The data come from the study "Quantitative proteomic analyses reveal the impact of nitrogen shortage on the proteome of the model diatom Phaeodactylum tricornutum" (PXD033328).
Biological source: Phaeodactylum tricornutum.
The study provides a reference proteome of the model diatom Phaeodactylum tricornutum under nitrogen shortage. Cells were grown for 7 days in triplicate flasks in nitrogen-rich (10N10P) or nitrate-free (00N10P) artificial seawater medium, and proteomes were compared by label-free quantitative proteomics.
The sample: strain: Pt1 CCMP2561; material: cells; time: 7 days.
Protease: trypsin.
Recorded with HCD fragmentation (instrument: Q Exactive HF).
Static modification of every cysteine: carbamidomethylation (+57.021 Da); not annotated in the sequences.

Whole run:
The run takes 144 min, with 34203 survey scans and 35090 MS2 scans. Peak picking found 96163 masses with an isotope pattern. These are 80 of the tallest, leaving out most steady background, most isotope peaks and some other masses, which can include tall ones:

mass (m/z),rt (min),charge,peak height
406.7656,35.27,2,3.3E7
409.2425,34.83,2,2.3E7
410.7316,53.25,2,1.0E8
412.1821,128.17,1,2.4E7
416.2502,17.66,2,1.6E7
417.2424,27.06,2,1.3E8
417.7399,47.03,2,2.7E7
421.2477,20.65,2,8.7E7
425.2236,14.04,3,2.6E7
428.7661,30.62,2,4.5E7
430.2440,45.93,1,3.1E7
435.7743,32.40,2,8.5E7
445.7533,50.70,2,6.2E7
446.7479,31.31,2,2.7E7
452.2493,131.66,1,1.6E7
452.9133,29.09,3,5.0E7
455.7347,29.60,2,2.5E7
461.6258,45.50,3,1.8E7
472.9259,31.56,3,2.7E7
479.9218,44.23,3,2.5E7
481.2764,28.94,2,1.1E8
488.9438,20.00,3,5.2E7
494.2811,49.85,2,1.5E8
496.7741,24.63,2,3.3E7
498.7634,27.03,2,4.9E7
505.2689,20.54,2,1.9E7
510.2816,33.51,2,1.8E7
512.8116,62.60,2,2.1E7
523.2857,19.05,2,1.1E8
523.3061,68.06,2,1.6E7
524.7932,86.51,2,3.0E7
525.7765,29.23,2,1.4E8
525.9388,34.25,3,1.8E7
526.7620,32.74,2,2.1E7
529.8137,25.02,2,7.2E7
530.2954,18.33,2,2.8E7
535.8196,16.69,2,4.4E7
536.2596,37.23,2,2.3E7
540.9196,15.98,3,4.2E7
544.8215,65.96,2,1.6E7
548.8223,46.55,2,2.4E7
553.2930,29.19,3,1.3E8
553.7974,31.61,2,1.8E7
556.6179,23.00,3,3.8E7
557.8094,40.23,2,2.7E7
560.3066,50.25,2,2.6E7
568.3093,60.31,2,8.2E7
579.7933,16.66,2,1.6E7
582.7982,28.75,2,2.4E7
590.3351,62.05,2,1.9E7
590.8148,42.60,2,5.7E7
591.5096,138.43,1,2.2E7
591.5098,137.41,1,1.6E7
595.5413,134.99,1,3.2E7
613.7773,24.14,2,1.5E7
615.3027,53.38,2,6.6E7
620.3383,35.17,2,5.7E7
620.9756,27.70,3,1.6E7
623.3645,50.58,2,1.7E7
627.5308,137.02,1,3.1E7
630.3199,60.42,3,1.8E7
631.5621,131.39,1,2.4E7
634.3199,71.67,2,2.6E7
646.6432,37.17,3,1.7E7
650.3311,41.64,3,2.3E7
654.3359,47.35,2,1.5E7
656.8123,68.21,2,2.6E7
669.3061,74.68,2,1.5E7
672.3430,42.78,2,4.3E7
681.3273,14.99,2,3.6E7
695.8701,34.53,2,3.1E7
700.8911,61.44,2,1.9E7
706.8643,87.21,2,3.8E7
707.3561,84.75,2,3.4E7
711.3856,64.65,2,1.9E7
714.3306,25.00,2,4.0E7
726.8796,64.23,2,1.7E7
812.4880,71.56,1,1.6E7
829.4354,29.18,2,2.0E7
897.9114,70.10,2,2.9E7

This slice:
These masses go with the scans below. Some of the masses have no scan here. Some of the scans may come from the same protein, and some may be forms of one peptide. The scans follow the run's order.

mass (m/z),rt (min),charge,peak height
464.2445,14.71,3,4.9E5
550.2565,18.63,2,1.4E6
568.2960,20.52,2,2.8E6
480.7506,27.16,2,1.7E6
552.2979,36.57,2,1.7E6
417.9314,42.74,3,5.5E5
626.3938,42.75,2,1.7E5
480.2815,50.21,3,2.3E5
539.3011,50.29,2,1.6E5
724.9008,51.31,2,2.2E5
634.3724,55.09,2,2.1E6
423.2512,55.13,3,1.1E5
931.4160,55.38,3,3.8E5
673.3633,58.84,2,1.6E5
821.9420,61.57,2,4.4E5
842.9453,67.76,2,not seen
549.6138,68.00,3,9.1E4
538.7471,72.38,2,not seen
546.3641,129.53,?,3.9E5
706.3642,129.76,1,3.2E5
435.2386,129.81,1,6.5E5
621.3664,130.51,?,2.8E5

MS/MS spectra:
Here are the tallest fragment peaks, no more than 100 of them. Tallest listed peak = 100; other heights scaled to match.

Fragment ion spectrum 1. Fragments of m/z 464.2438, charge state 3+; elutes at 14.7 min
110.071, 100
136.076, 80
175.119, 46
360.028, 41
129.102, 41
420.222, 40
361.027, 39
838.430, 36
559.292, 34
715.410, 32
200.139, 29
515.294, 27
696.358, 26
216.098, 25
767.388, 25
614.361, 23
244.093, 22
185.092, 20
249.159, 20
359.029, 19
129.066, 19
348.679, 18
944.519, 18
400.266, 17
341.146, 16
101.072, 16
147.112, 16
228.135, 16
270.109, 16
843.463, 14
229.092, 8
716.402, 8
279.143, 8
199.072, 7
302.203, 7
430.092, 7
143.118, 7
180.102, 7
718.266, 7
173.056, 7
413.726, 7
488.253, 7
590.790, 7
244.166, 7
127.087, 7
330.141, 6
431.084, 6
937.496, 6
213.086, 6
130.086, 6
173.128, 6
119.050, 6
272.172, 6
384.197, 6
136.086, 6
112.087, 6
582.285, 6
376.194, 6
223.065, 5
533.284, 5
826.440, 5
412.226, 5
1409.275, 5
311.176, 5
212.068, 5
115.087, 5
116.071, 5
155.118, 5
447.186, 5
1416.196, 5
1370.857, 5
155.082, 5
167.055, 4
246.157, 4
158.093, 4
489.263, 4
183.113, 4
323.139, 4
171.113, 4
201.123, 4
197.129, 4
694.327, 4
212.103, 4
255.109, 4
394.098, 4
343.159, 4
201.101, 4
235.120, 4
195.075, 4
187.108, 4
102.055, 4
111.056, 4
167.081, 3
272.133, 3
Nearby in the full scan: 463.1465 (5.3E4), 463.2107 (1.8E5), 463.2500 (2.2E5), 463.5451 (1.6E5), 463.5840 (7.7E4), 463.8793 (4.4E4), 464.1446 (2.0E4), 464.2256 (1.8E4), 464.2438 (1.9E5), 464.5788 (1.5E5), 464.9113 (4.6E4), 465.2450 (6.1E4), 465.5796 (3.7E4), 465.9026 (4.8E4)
Best candidate: IPDGAVAAHANQAR
Est. probability: 99%
Other candidates: n/a
Protein: Dipeptidase (PHATRDRAFT_32733, B7FSH0)
What each peak is: imm H = 110.071, y1 = 175.119, y8 = 838.430, y5 = 559.292, y6 = 696.358, y7 = 767.388, int(DGA) = 244.093, y6++ = 348.679, int(PDGA) = 341.146, imm Q = 101.072, int(GAV) = 228.135, int(PDG) = 270.109, y4 = 488.253, y12++ = 590.790, y9 = 937.496, y7++ = 384.197, imm R-NH3 = 112.087, y12-NH3++ = 582.285, y11++ = 533.284, y2 = 246.157, y1-NH3 = 158.093, int(DGAV) = 343.159

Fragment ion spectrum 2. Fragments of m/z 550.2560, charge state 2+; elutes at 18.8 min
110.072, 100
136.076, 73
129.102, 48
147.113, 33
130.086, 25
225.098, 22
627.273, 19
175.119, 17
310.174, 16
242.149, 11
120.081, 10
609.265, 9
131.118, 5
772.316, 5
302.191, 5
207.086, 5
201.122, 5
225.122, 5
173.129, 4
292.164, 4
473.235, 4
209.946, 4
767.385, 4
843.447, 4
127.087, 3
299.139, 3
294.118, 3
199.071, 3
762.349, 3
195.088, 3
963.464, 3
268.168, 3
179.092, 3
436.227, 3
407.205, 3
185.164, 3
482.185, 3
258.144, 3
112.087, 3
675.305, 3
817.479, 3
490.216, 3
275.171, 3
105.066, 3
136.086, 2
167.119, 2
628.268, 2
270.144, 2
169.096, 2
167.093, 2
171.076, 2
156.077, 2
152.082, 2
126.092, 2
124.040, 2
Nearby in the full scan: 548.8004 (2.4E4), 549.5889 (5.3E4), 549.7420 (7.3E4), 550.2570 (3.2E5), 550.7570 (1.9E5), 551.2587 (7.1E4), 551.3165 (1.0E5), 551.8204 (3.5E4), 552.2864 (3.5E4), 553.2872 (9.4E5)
Best candidate: HSSISDYYK
Est. probability: 99%
Other candidates: n/a
Protein: Pyruvate dehydrogenase E1 component subunit alpha (PDHA1, B7GAB0)
What each peak is: imm H = 110.072, imm Y = 136.076, y1-H2O = 129.102, y1 = 147.113, y1-NH3 = 130.086, b2 = 225.098, b6 = 627.273, y2 = 310.174, b6-H2O = 609.265, b7-H2O = 772.316, b2-H2O = 207.086, int(SI) = 201.122, int(SI-CO) = 173.129, y2-H2O = 292.164, y3 = 473.235, b3-H2O = 294.118, b4-H2O = 407.205, y5 = 675.305

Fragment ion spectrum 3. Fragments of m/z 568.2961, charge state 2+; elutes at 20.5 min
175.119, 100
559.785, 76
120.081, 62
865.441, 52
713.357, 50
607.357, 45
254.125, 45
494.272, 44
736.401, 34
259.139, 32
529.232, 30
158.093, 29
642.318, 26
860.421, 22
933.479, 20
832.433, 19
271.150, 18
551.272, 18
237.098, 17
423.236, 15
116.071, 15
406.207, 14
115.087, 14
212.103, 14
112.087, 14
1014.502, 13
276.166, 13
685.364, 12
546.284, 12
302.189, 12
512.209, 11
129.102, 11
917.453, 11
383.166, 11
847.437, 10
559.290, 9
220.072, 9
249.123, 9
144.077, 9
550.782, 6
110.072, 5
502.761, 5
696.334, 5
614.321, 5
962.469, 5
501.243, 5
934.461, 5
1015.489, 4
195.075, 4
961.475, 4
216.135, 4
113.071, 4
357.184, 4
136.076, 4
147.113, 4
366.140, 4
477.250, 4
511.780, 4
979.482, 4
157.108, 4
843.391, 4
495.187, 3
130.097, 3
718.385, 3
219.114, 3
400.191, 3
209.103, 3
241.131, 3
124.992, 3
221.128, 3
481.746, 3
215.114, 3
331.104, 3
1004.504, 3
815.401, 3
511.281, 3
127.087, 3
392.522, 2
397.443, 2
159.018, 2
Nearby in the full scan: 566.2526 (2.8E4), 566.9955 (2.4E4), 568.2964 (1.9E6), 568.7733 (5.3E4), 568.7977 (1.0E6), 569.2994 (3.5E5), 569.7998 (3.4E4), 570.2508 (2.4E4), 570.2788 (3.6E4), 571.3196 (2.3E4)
Best candidate: NREEIAFTR
Est. probability: 99%
Other candidates: n/a
Protein: Pyruvate dehydrogenase E1 component subunit alpha (PDHA1, B7GAB0)
What each peak is: y1 = 175.119, p-NH3++ = 559.785, imm F = 120.081, y7 = 865.441, b6 = 713.357, y5 = 607.357, b2-NH3 = 254.125, y4 = 494.272, y6 = 736.401, y2-NH3 = 259.139, b4 = 529.232, y1-NH3 = 158.093, b5 = 642.318, b7 = 860.421, a8 = 933.479, a7 = 832.433, b2 = 271.150, y3 = 423.236, y3-NH3 = 406.207, imm R-NH3 = 112.087, y2 = 276.166, a6 = 685.364, b4-NH3 = 512.209, b3-NH3 = 383.166, y7-H2O = 847.437, p-H2O++ = 559.290, int(FT) = 249.123, y8-NH3++ = 502.761, b6-NH3 = 696.334, a4 = 501.243, b8 = 961.475, b6++ = 357.184, y4-NH3 = 477.250, y1-H2O = 157.108, b7-NH3 = 843.391, y6-H2O = 718.385, int(AF) = 219.114, b3 = 400.191, int(FT-CO) = 221.128, y8-NH3 = 1004.504, y8++ = 511.281

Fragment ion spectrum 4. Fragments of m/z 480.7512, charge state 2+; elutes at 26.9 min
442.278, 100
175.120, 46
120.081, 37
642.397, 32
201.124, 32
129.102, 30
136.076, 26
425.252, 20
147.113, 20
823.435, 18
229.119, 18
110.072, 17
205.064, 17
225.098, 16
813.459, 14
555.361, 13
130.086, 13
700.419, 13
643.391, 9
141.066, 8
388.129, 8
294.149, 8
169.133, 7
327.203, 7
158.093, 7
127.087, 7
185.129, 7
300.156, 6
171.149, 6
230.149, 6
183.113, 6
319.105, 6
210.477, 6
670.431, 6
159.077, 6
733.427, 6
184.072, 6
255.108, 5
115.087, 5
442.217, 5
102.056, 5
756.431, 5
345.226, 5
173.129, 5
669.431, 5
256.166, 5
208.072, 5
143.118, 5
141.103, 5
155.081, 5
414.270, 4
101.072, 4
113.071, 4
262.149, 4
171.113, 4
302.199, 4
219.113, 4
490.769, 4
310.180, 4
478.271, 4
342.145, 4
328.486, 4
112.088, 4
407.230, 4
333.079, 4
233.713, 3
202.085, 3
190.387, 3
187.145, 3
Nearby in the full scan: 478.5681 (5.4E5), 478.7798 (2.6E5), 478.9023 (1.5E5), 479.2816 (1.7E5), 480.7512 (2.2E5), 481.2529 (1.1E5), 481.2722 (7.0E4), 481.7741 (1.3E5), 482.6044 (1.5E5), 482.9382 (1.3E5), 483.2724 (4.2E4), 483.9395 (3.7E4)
Best candidate: M(ox)GNSIPGLR
Est. probability: 99%
Other candidates: n/a
Protein: Pyruvate dehydrogenase E1 component subunit alpha (PDHA1, B7GAB0)
What each peak is: y4 = 442.278, y1 = 175.120, y6 = 642.397, y4-NH3 = 425.252, b2 = 205.064, y8 = 813.459, y5 = 555.361, b2-CH4SO = 141.066, b4-H2O = 388.129, y1-NH3 = 158.093, b3 = 319.105, b3-CH4SO = 255.108, y7 = 756.431, y3 = 345.226, imm R-NH3 = 112.088, y8++ = 407.230

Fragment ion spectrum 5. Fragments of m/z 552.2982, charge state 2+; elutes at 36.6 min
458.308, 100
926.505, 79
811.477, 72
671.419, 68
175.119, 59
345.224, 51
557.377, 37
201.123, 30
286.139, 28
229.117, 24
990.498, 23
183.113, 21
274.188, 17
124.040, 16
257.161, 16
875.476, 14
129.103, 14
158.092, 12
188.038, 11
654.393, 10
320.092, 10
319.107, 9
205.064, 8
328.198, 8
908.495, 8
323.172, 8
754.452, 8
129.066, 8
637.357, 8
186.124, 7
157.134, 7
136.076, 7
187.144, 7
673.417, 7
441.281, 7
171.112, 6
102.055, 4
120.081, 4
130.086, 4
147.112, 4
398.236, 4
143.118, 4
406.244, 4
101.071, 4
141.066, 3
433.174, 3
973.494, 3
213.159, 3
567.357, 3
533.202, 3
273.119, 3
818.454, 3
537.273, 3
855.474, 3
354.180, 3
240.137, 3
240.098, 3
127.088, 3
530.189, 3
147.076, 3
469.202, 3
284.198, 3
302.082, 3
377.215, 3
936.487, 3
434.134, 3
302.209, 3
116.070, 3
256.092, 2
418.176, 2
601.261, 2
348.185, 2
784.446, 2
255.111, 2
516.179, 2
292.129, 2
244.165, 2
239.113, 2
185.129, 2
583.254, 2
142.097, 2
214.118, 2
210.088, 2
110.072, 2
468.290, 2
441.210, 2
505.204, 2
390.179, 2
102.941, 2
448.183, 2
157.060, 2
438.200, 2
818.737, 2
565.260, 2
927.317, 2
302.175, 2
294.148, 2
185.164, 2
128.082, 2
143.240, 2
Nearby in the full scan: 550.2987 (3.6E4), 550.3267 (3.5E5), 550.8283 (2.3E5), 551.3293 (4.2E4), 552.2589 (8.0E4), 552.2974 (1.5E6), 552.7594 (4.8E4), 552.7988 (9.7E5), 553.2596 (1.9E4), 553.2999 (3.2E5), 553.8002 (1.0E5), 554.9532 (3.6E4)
Best candidate: IDGM(ox)NVLAVR
Est. probability: 99%
Other candidates: n/a
Protein: Pyruvate dehydrogenase E1 component subunit alpha (PDHA1, B7GAB0)
What each peak is: y4 = 458.308, y9-CH4SO = 926.505, y8-CH4SO = 811.477, y6 = 671.419, y1 = 175.119, y3 = 345.224, y5 = 557.377, a2 = 201.123, b3 = 286.139, b2 = 229.117, y9 = 990.498, y2 = 274.188, y2-NH3 = 257.161, y8 = 875.476, y1-NH3 = 158.092, y6-NH3 = 654.393, int(DGM(ox)) = 320.092, int(GM(ox)N) = 319.107, int(GM(ox)) = 205.064, y3-NH3 = 328.198, y7-CH4SO = 754.452, int(NV-CO) = 186.124, int(LA-CO) = 157.134, y4-NH3 = 441.281, int(AV) = 171.112, int(NVLA) = 398.236, int(AV-CO) = 143.118, b4 = 433.174, int(VL) = 213.159, y7 = 818.454, b5-NH3 = 530.189, int(VLA) = 284.198, int(DGM(ox)N) = 434.134, int(GM(ox)NV) = 418.176, int(LA) = 185.129, int(NV) = 214.118, int(VL-CO) = 185.164

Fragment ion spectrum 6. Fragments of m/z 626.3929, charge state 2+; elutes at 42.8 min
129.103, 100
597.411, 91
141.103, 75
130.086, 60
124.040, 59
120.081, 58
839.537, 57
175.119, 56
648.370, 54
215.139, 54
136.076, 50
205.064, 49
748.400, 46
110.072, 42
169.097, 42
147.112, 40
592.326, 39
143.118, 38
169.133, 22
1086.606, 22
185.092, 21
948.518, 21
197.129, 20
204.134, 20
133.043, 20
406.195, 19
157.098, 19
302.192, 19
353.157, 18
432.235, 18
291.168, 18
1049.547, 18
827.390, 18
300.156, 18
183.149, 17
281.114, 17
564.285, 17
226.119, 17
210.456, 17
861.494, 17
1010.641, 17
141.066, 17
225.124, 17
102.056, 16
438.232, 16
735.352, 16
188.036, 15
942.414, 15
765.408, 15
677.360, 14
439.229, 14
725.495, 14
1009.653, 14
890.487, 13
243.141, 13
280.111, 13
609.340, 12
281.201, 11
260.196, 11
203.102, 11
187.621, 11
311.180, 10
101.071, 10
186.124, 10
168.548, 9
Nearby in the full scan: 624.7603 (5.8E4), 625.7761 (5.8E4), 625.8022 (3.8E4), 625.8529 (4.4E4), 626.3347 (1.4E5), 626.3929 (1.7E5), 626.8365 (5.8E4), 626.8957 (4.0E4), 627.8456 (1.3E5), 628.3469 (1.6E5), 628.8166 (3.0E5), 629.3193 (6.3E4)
Best candidate: EIGINKPIVIR
Est. probability: 99%
Other candidates: n/a
Protein: Succinate--CoA ligase [ADP-forming] subunit beta, mitochondrial (PHATRDRAFT_26921, B7FXA2)
What each peak is: y5 = 597.411, y7 = 839.537, y1 = 175.119, a2 = 215.139, b3 = 300.156, b2-H2O = 225.124, a1 = 102.056, y6 = 725.495, y9 = 1009.653

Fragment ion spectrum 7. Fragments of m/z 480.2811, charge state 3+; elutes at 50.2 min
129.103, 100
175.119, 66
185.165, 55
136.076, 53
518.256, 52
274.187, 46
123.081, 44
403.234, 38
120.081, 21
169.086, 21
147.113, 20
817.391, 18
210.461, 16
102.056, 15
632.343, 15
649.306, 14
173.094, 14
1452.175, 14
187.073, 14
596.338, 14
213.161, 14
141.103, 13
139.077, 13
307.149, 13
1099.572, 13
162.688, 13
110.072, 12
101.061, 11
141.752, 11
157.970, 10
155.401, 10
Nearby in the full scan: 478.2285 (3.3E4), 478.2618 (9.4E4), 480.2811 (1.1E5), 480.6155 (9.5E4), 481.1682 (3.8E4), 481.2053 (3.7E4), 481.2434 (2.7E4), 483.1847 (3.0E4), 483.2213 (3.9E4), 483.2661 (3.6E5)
Best candidate: VIKPALGELDEVR
Est. probability: 90%
Other candidates: n/a
Protein: CAP-Gly domain-containing protein (PHATR_46726, B5Y3L1)
What each peak is: y1 = 175.119, a2 = 185.165, y4 = 518.256, y2 = 274.187, y3 = 403.234, y7 = 817.391, imm E = 102.056, b2 = 213.161

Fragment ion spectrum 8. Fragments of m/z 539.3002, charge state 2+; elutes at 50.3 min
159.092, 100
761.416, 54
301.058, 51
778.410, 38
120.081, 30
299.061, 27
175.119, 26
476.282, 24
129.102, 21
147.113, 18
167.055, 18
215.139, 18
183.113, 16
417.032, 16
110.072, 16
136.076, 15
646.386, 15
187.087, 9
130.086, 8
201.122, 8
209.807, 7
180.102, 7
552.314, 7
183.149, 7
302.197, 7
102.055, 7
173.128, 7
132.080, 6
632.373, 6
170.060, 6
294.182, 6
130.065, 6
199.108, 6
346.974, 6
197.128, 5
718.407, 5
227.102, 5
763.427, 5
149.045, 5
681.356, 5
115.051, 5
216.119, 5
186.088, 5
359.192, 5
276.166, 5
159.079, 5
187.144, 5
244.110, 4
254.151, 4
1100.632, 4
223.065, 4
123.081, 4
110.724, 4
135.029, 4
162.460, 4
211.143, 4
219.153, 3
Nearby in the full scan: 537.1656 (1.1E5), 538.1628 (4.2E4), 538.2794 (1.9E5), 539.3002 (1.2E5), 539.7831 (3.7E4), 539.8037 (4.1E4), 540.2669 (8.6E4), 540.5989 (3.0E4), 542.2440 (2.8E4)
Best candidate: VTVPELTYR
Est. probability: 85%
Other candidates: n/a
Protein: Acyl-coenzyme A dehydrogenase (PHATRDRAFT_42907, B7FPZ6)
What each peak is: y6 = 778.410, y1 = 175.119, b2-H2O = 183.113, imm Y = 136.076, b2 = 201.122, y4 = 552.314, imm E = 102.055, a2 = 173.128, y5 = 681.356

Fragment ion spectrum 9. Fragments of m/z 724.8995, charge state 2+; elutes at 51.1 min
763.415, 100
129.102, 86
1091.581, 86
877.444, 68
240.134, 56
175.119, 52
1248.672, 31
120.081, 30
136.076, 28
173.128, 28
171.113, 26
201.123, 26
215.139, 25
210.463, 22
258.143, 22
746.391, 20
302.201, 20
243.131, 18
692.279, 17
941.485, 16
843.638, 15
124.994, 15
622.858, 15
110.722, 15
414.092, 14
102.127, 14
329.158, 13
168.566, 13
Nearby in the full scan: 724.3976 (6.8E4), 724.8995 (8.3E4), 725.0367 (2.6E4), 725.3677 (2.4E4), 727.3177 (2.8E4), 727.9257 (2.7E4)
Best candidate: VTGVTLNPYQVTR as its M+1 isotope
Est. probability: 99%
Other candidates: n/a
Protein: Methyltransferase (PTTT1_LOCUS47753, A0A8J9X895)
What each peak is: y6 = 763.415, y9 = 1091.581, y7 = 877.444, b3-H2O = 240.134, y1 = 175.119, imm Y = 136.076, a2 = 173.128, b2 = 201.123, int(TL) = 215.139, b3 = 258.143, y6-NH3 = 746.391

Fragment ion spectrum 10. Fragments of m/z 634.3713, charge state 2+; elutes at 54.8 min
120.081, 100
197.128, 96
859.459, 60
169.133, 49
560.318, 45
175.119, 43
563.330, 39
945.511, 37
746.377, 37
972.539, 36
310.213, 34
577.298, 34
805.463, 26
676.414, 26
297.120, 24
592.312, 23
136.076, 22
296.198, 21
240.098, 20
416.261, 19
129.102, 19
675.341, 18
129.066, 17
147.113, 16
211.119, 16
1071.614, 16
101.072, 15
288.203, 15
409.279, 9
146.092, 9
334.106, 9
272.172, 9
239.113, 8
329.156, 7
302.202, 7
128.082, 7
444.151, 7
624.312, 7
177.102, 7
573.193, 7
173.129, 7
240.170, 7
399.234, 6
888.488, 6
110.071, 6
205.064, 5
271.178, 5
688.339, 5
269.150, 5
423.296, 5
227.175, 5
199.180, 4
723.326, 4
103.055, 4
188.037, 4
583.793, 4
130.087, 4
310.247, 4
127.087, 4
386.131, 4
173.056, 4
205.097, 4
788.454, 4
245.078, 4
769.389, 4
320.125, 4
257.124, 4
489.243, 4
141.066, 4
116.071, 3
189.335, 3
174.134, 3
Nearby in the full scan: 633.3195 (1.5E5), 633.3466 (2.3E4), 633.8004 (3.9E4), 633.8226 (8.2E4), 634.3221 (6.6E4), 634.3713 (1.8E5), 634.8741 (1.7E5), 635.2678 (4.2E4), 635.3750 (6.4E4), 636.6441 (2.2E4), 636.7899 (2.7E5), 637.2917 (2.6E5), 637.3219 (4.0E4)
Best candidate: VPVIIADSGQLR
Est. probability: 99%
Other candidates: n/a
Protein: Peptidyl-prolyl cis-trans isomerase (PHATRDRAFT_18274, B7FSV6)
What each peak is: b2 = 197.128, y8 = 859.459, a2 = 169.133, y5 = 560.318, y1 = 175.119, y7 = 746.377, y9 = 972.539, int(PVI) = 310.213, b3 = 296.198, y3 = 416.261, y6 = 675.341, y10 = 1071.614, imm Q = 101.072, y2 = 288.203, b4 = 409.279, y3-NH3 = 399.234, y2-NH3 = 271.178, int(PVII) = 423.296, int(II) = 227.175, int(II-CO) = 199.180

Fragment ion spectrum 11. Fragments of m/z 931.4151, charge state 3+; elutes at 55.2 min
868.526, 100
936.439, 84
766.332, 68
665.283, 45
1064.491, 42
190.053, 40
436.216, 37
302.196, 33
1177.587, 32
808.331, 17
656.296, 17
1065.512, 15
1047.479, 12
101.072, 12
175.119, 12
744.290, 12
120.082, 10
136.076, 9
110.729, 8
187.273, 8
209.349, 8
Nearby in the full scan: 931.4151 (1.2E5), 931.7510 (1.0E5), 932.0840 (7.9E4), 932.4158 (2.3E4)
Best candidate: (ac)-M(ox)DPSQYHHFSAQQLQGLTGGDSSSR
Est. probability: 90%
Other candidates: n/a
Protein: HSF-type DNA-binding domain-containing protein (PHATRDRAFT_48325, B7G6R2)
What each peak is: y10 = 936.439, y8 = 766.332, y7 = 665.283, y11 = 1064.491, b1 = 190.053, y4 = 436.216, y12 = 1177.587, b13++ = 808.331, y11-NH3 = 1047.479, imm Q = 101.072, y1 = 175.119, imm F = 120.082, imm Y = 136.076

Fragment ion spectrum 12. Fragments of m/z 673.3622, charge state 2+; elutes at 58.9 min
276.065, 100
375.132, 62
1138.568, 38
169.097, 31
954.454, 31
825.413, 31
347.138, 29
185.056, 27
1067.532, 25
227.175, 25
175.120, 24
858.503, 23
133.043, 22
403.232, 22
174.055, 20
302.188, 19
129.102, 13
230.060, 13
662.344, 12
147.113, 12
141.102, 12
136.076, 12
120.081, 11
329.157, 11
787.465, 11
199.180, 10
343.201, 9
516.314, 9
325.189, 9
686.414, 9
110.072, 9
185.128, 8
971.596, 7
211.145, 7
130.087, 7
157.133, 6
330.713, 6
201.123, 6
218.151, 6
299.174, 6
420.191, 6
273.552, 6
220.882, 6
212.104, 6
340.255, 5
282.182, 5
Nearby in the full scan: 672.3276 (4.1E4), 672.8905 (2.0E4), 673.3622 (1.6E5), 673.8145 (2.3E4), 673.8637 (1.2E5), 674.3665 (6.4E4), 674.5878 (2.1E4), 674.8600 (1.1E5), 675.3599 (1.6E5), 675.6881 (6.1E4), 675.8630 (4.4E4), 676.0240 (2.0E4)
Best candidate: CDVIATGIINAAK
Est. probability: 99%
Other candidates: n/a
Protein: Succinate--CoA ligase [ADP-forming] subunit beta, mitochondrial (PHATRDRAFT_26921, B7FXA2)
What each peak is: b2 = 276.065, b3 = 375.132, a3 = 347.138, int(II) = 227.175, y9 = 858.503, a1 = 133.043, y4 = 403.232, y1-H2O = 129.102, y1 = 147.113, y8 = 787.465, int(II-CO) = 199.180, y5 = 516.314, y7 = 686.414, int(IA) = 185.128, y10 = 971.596, y1-NH3 = 130.087, int(IA-CO) = 157.133, y2-NH3 = 201.123, y2 = 218.151, int(INA) = 299.174

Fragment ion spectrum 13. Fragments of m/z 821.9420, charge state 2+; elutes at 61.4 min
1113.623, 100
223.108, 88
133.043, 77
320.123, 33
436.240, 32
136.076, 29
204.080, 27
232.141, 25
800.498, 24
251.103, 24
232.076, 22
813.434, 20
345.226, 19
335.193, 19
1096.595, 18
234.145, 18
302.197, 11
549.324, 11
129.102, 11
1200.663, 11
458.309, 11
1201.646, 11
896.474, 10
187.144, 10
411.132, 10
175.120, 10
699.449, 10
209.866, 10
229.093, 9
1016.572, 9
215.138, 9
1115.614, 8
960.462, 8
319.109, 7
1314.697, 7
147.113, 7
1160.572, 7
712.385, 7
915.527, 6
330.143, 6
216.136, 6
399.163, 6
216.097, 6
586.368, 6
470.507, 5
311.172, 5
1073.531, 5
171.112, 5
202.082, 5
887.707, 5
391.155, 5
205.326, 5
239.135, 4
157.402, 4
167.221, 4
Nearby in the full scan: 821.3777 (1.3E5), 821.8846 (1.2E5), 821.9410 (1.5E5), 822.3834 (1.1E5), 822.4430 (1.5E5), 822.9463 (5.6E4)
Best candidate: ITNNSPTDTIQLLGR
Est. probability: 99%
Other candidates: n/a
Protein: ApaG domain-containing protein (PHATRDRAFT_16243, B7GBQ0)
What each peak is: y10 = 1113.623, y2 = 232.141, y7 = 800.498, p-NH3++ = 813.434, y3 = 345.226, y10-NH3 = 1096.595, y11 = 1200.663, y4 = 458.309, a2 = 187.144, y1 = 175.120, y6 = 699.449, y9 = 1016.572, b2 = 215.138, y12 = 1314.697, y8 = 915.527, int(TNN) = 330.143, y5 = 586.368, b3-H2O = 311.172

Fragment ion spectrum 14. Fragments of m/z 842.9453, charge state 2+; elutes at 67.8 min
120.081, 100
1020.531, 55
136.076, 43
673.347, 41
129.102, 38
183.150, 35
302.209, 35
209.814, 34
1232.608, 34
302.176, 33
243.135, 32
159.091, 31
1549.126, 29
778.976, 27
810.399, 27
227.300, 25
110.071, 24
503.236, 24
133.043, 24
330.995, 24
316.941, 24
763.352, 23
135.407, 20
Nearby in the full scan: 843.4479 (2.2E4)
Best candidate: LEPIPDPIHGLPCAR
Est. probability: 90%
Other candidates: n/a
Protein: Galactose oxidase (PTTT1_LOCUS2844, A0A8J9X0B7)
What each peak is: y9 = 1020.531, y6 = 673.347, y11 = 1232.608, b2 = 243.135, y7 = 810.399, imm H = 110.071, y4 = 503.236, imm C(cam) = 133.043

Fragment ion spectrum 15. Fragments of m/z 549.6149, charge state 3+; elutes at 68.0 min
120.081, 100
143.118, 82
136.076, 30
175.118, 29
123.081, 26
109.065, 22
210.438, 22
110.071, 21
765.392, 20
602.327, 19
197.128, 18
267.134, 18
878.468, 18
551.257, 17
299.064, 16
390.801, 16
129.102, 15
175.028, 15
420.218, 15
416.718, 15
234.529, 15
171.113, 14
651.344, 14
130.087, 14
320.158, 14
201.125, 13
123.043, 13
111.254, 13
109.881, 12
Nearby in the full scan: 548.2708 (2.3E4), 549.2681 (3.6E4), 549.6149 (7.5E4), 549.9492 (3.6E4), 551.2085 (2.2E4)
Best candidate: GLAAFDGHIYALGGER
Est. probability: 90%
Other candidates: n/a
Protein: Kelch repeat protein (PHATRDRAFT_49881, B7GC67)
What each peak is: imm F = 120.081, a2 = 143.118, imm Y = 136.076, y1 = 175.118, imm H = 110.071, y7 = 765.392, y6 = 602.327, y8 = 878.468, b2 = 171.113

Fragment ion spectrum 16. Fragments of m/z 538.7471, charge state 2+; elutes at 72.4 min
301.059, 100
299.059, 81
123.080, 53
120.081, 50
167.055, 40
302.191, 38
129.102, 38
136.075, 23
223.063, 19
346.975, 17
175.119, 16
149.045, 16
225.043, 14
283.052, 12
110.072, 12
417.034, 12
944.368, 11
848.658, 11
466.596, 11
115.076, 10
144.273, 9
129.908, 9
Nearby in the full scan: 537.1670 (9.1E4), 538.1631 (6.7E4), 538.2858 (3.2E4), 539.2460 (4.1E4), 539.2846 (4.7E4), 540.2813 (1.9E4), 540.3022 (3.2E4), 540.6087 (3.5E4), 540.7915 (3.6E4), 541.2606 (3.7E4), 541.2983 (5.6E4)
Best candidate: unidentified

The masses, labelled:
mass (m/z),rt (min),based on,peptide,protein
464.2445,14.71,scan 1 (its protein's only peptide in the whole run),IPDGAVAAHANQAR,Dipeptidase (B7FSH0) (rests on one peptide)
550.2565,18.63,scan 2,HSSISDYYK,PDHA1
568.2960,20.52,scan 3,NREEIAFTR,PDHA1
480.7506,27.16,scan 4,M(ox)GNSIPGLR,PDHA1
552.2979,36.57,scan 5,IDGM(ox)NVLAVR,PDHA1
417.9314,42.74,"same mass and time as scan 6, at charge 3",EIGINKPIVIR,"Succinate--CoA ligase [ADP-forming] subunit beta, mitochondrial (B7FXA2)"
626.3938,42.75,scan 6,EIGINKPIVIR,"Succinate--CoA ligase [ADP-forming] subunit beta, mitochondrial (B7FXA2)"
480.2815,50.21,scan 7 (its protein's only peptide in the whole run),VIKPALGELDEVR,CAP-Gly domain-containing protein (B5Y3L1) (rests on one peptide)
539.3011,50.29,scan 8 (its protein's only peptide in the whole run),VTVPELTYR,Acyl-coenzyme A dehydrogenase (B7FPZ6) (rests on one peptide)
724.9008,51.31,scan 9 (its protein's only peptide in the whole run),VTGVTLNPYQVTR as its M+1 isotope,Methyltransferase (A0A8J9X895) (rests on one peptide)
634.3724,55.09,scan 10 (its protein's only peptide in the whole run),VPVIIADSGQLR,Peptidyl-prolyl cis-trans isomerase (B7FSV6) (rests on one peptide)
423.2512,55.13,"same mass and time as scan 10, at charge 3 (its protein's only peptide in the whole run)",VPVIIADSGQLR,Peptidyl-prolyl cis-trans isomerase (B7FSV6) (rests on one peptide)
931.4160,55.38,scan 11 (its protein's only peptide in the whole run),(ac)-M(ox)DPSQYHHFSAQQLQGLTGGDSSSR,HSF-type DNA-binding domain-containing protein (B7G6R2) (rests on one peptide)
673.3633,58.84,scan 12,CDVIATGIINAAK,"Succinate--CoA ligase [ADP-forming] subunit beta, mitochondrial (B7FXA2)"
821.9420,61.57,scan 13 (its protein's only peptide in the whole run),ITNNSPTDTIQLLGR,ApaG domain-containing protein (B7GBQ0) (rests on one peptide)
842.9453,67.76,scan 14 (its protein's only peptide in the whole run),LEPIPDPIHGLPCAR,Galactose oxidase (A0A8J9X0B7) (rests on one peptide)
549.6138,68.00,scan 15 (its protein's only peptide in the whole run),GLAAFDGHIYALGGER,Kelch repeat protein (B7GC67) (rests on one peptide)
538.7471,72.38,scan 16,unknown,-
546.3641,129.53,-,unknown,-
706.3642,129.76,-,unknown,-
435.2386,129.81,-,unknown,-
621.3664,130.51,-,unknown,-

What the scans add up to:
- Scans 2, 3, 4 and 5: 4 peptides of Pyruvate dehydrogenase E1 component subunit alpha (PDHA1, B7GAB0). These scans cover residues 248-275 and 315-323 of its 413 residues.
- Scans 6 and 12: 2 peptides of Succinate--CoA ligase [ADP-forming] subunit beta, mitochondrial (PHATRDRAFT_26921, B7FXA2). These scans cover residues 363-386 of its 443 residues.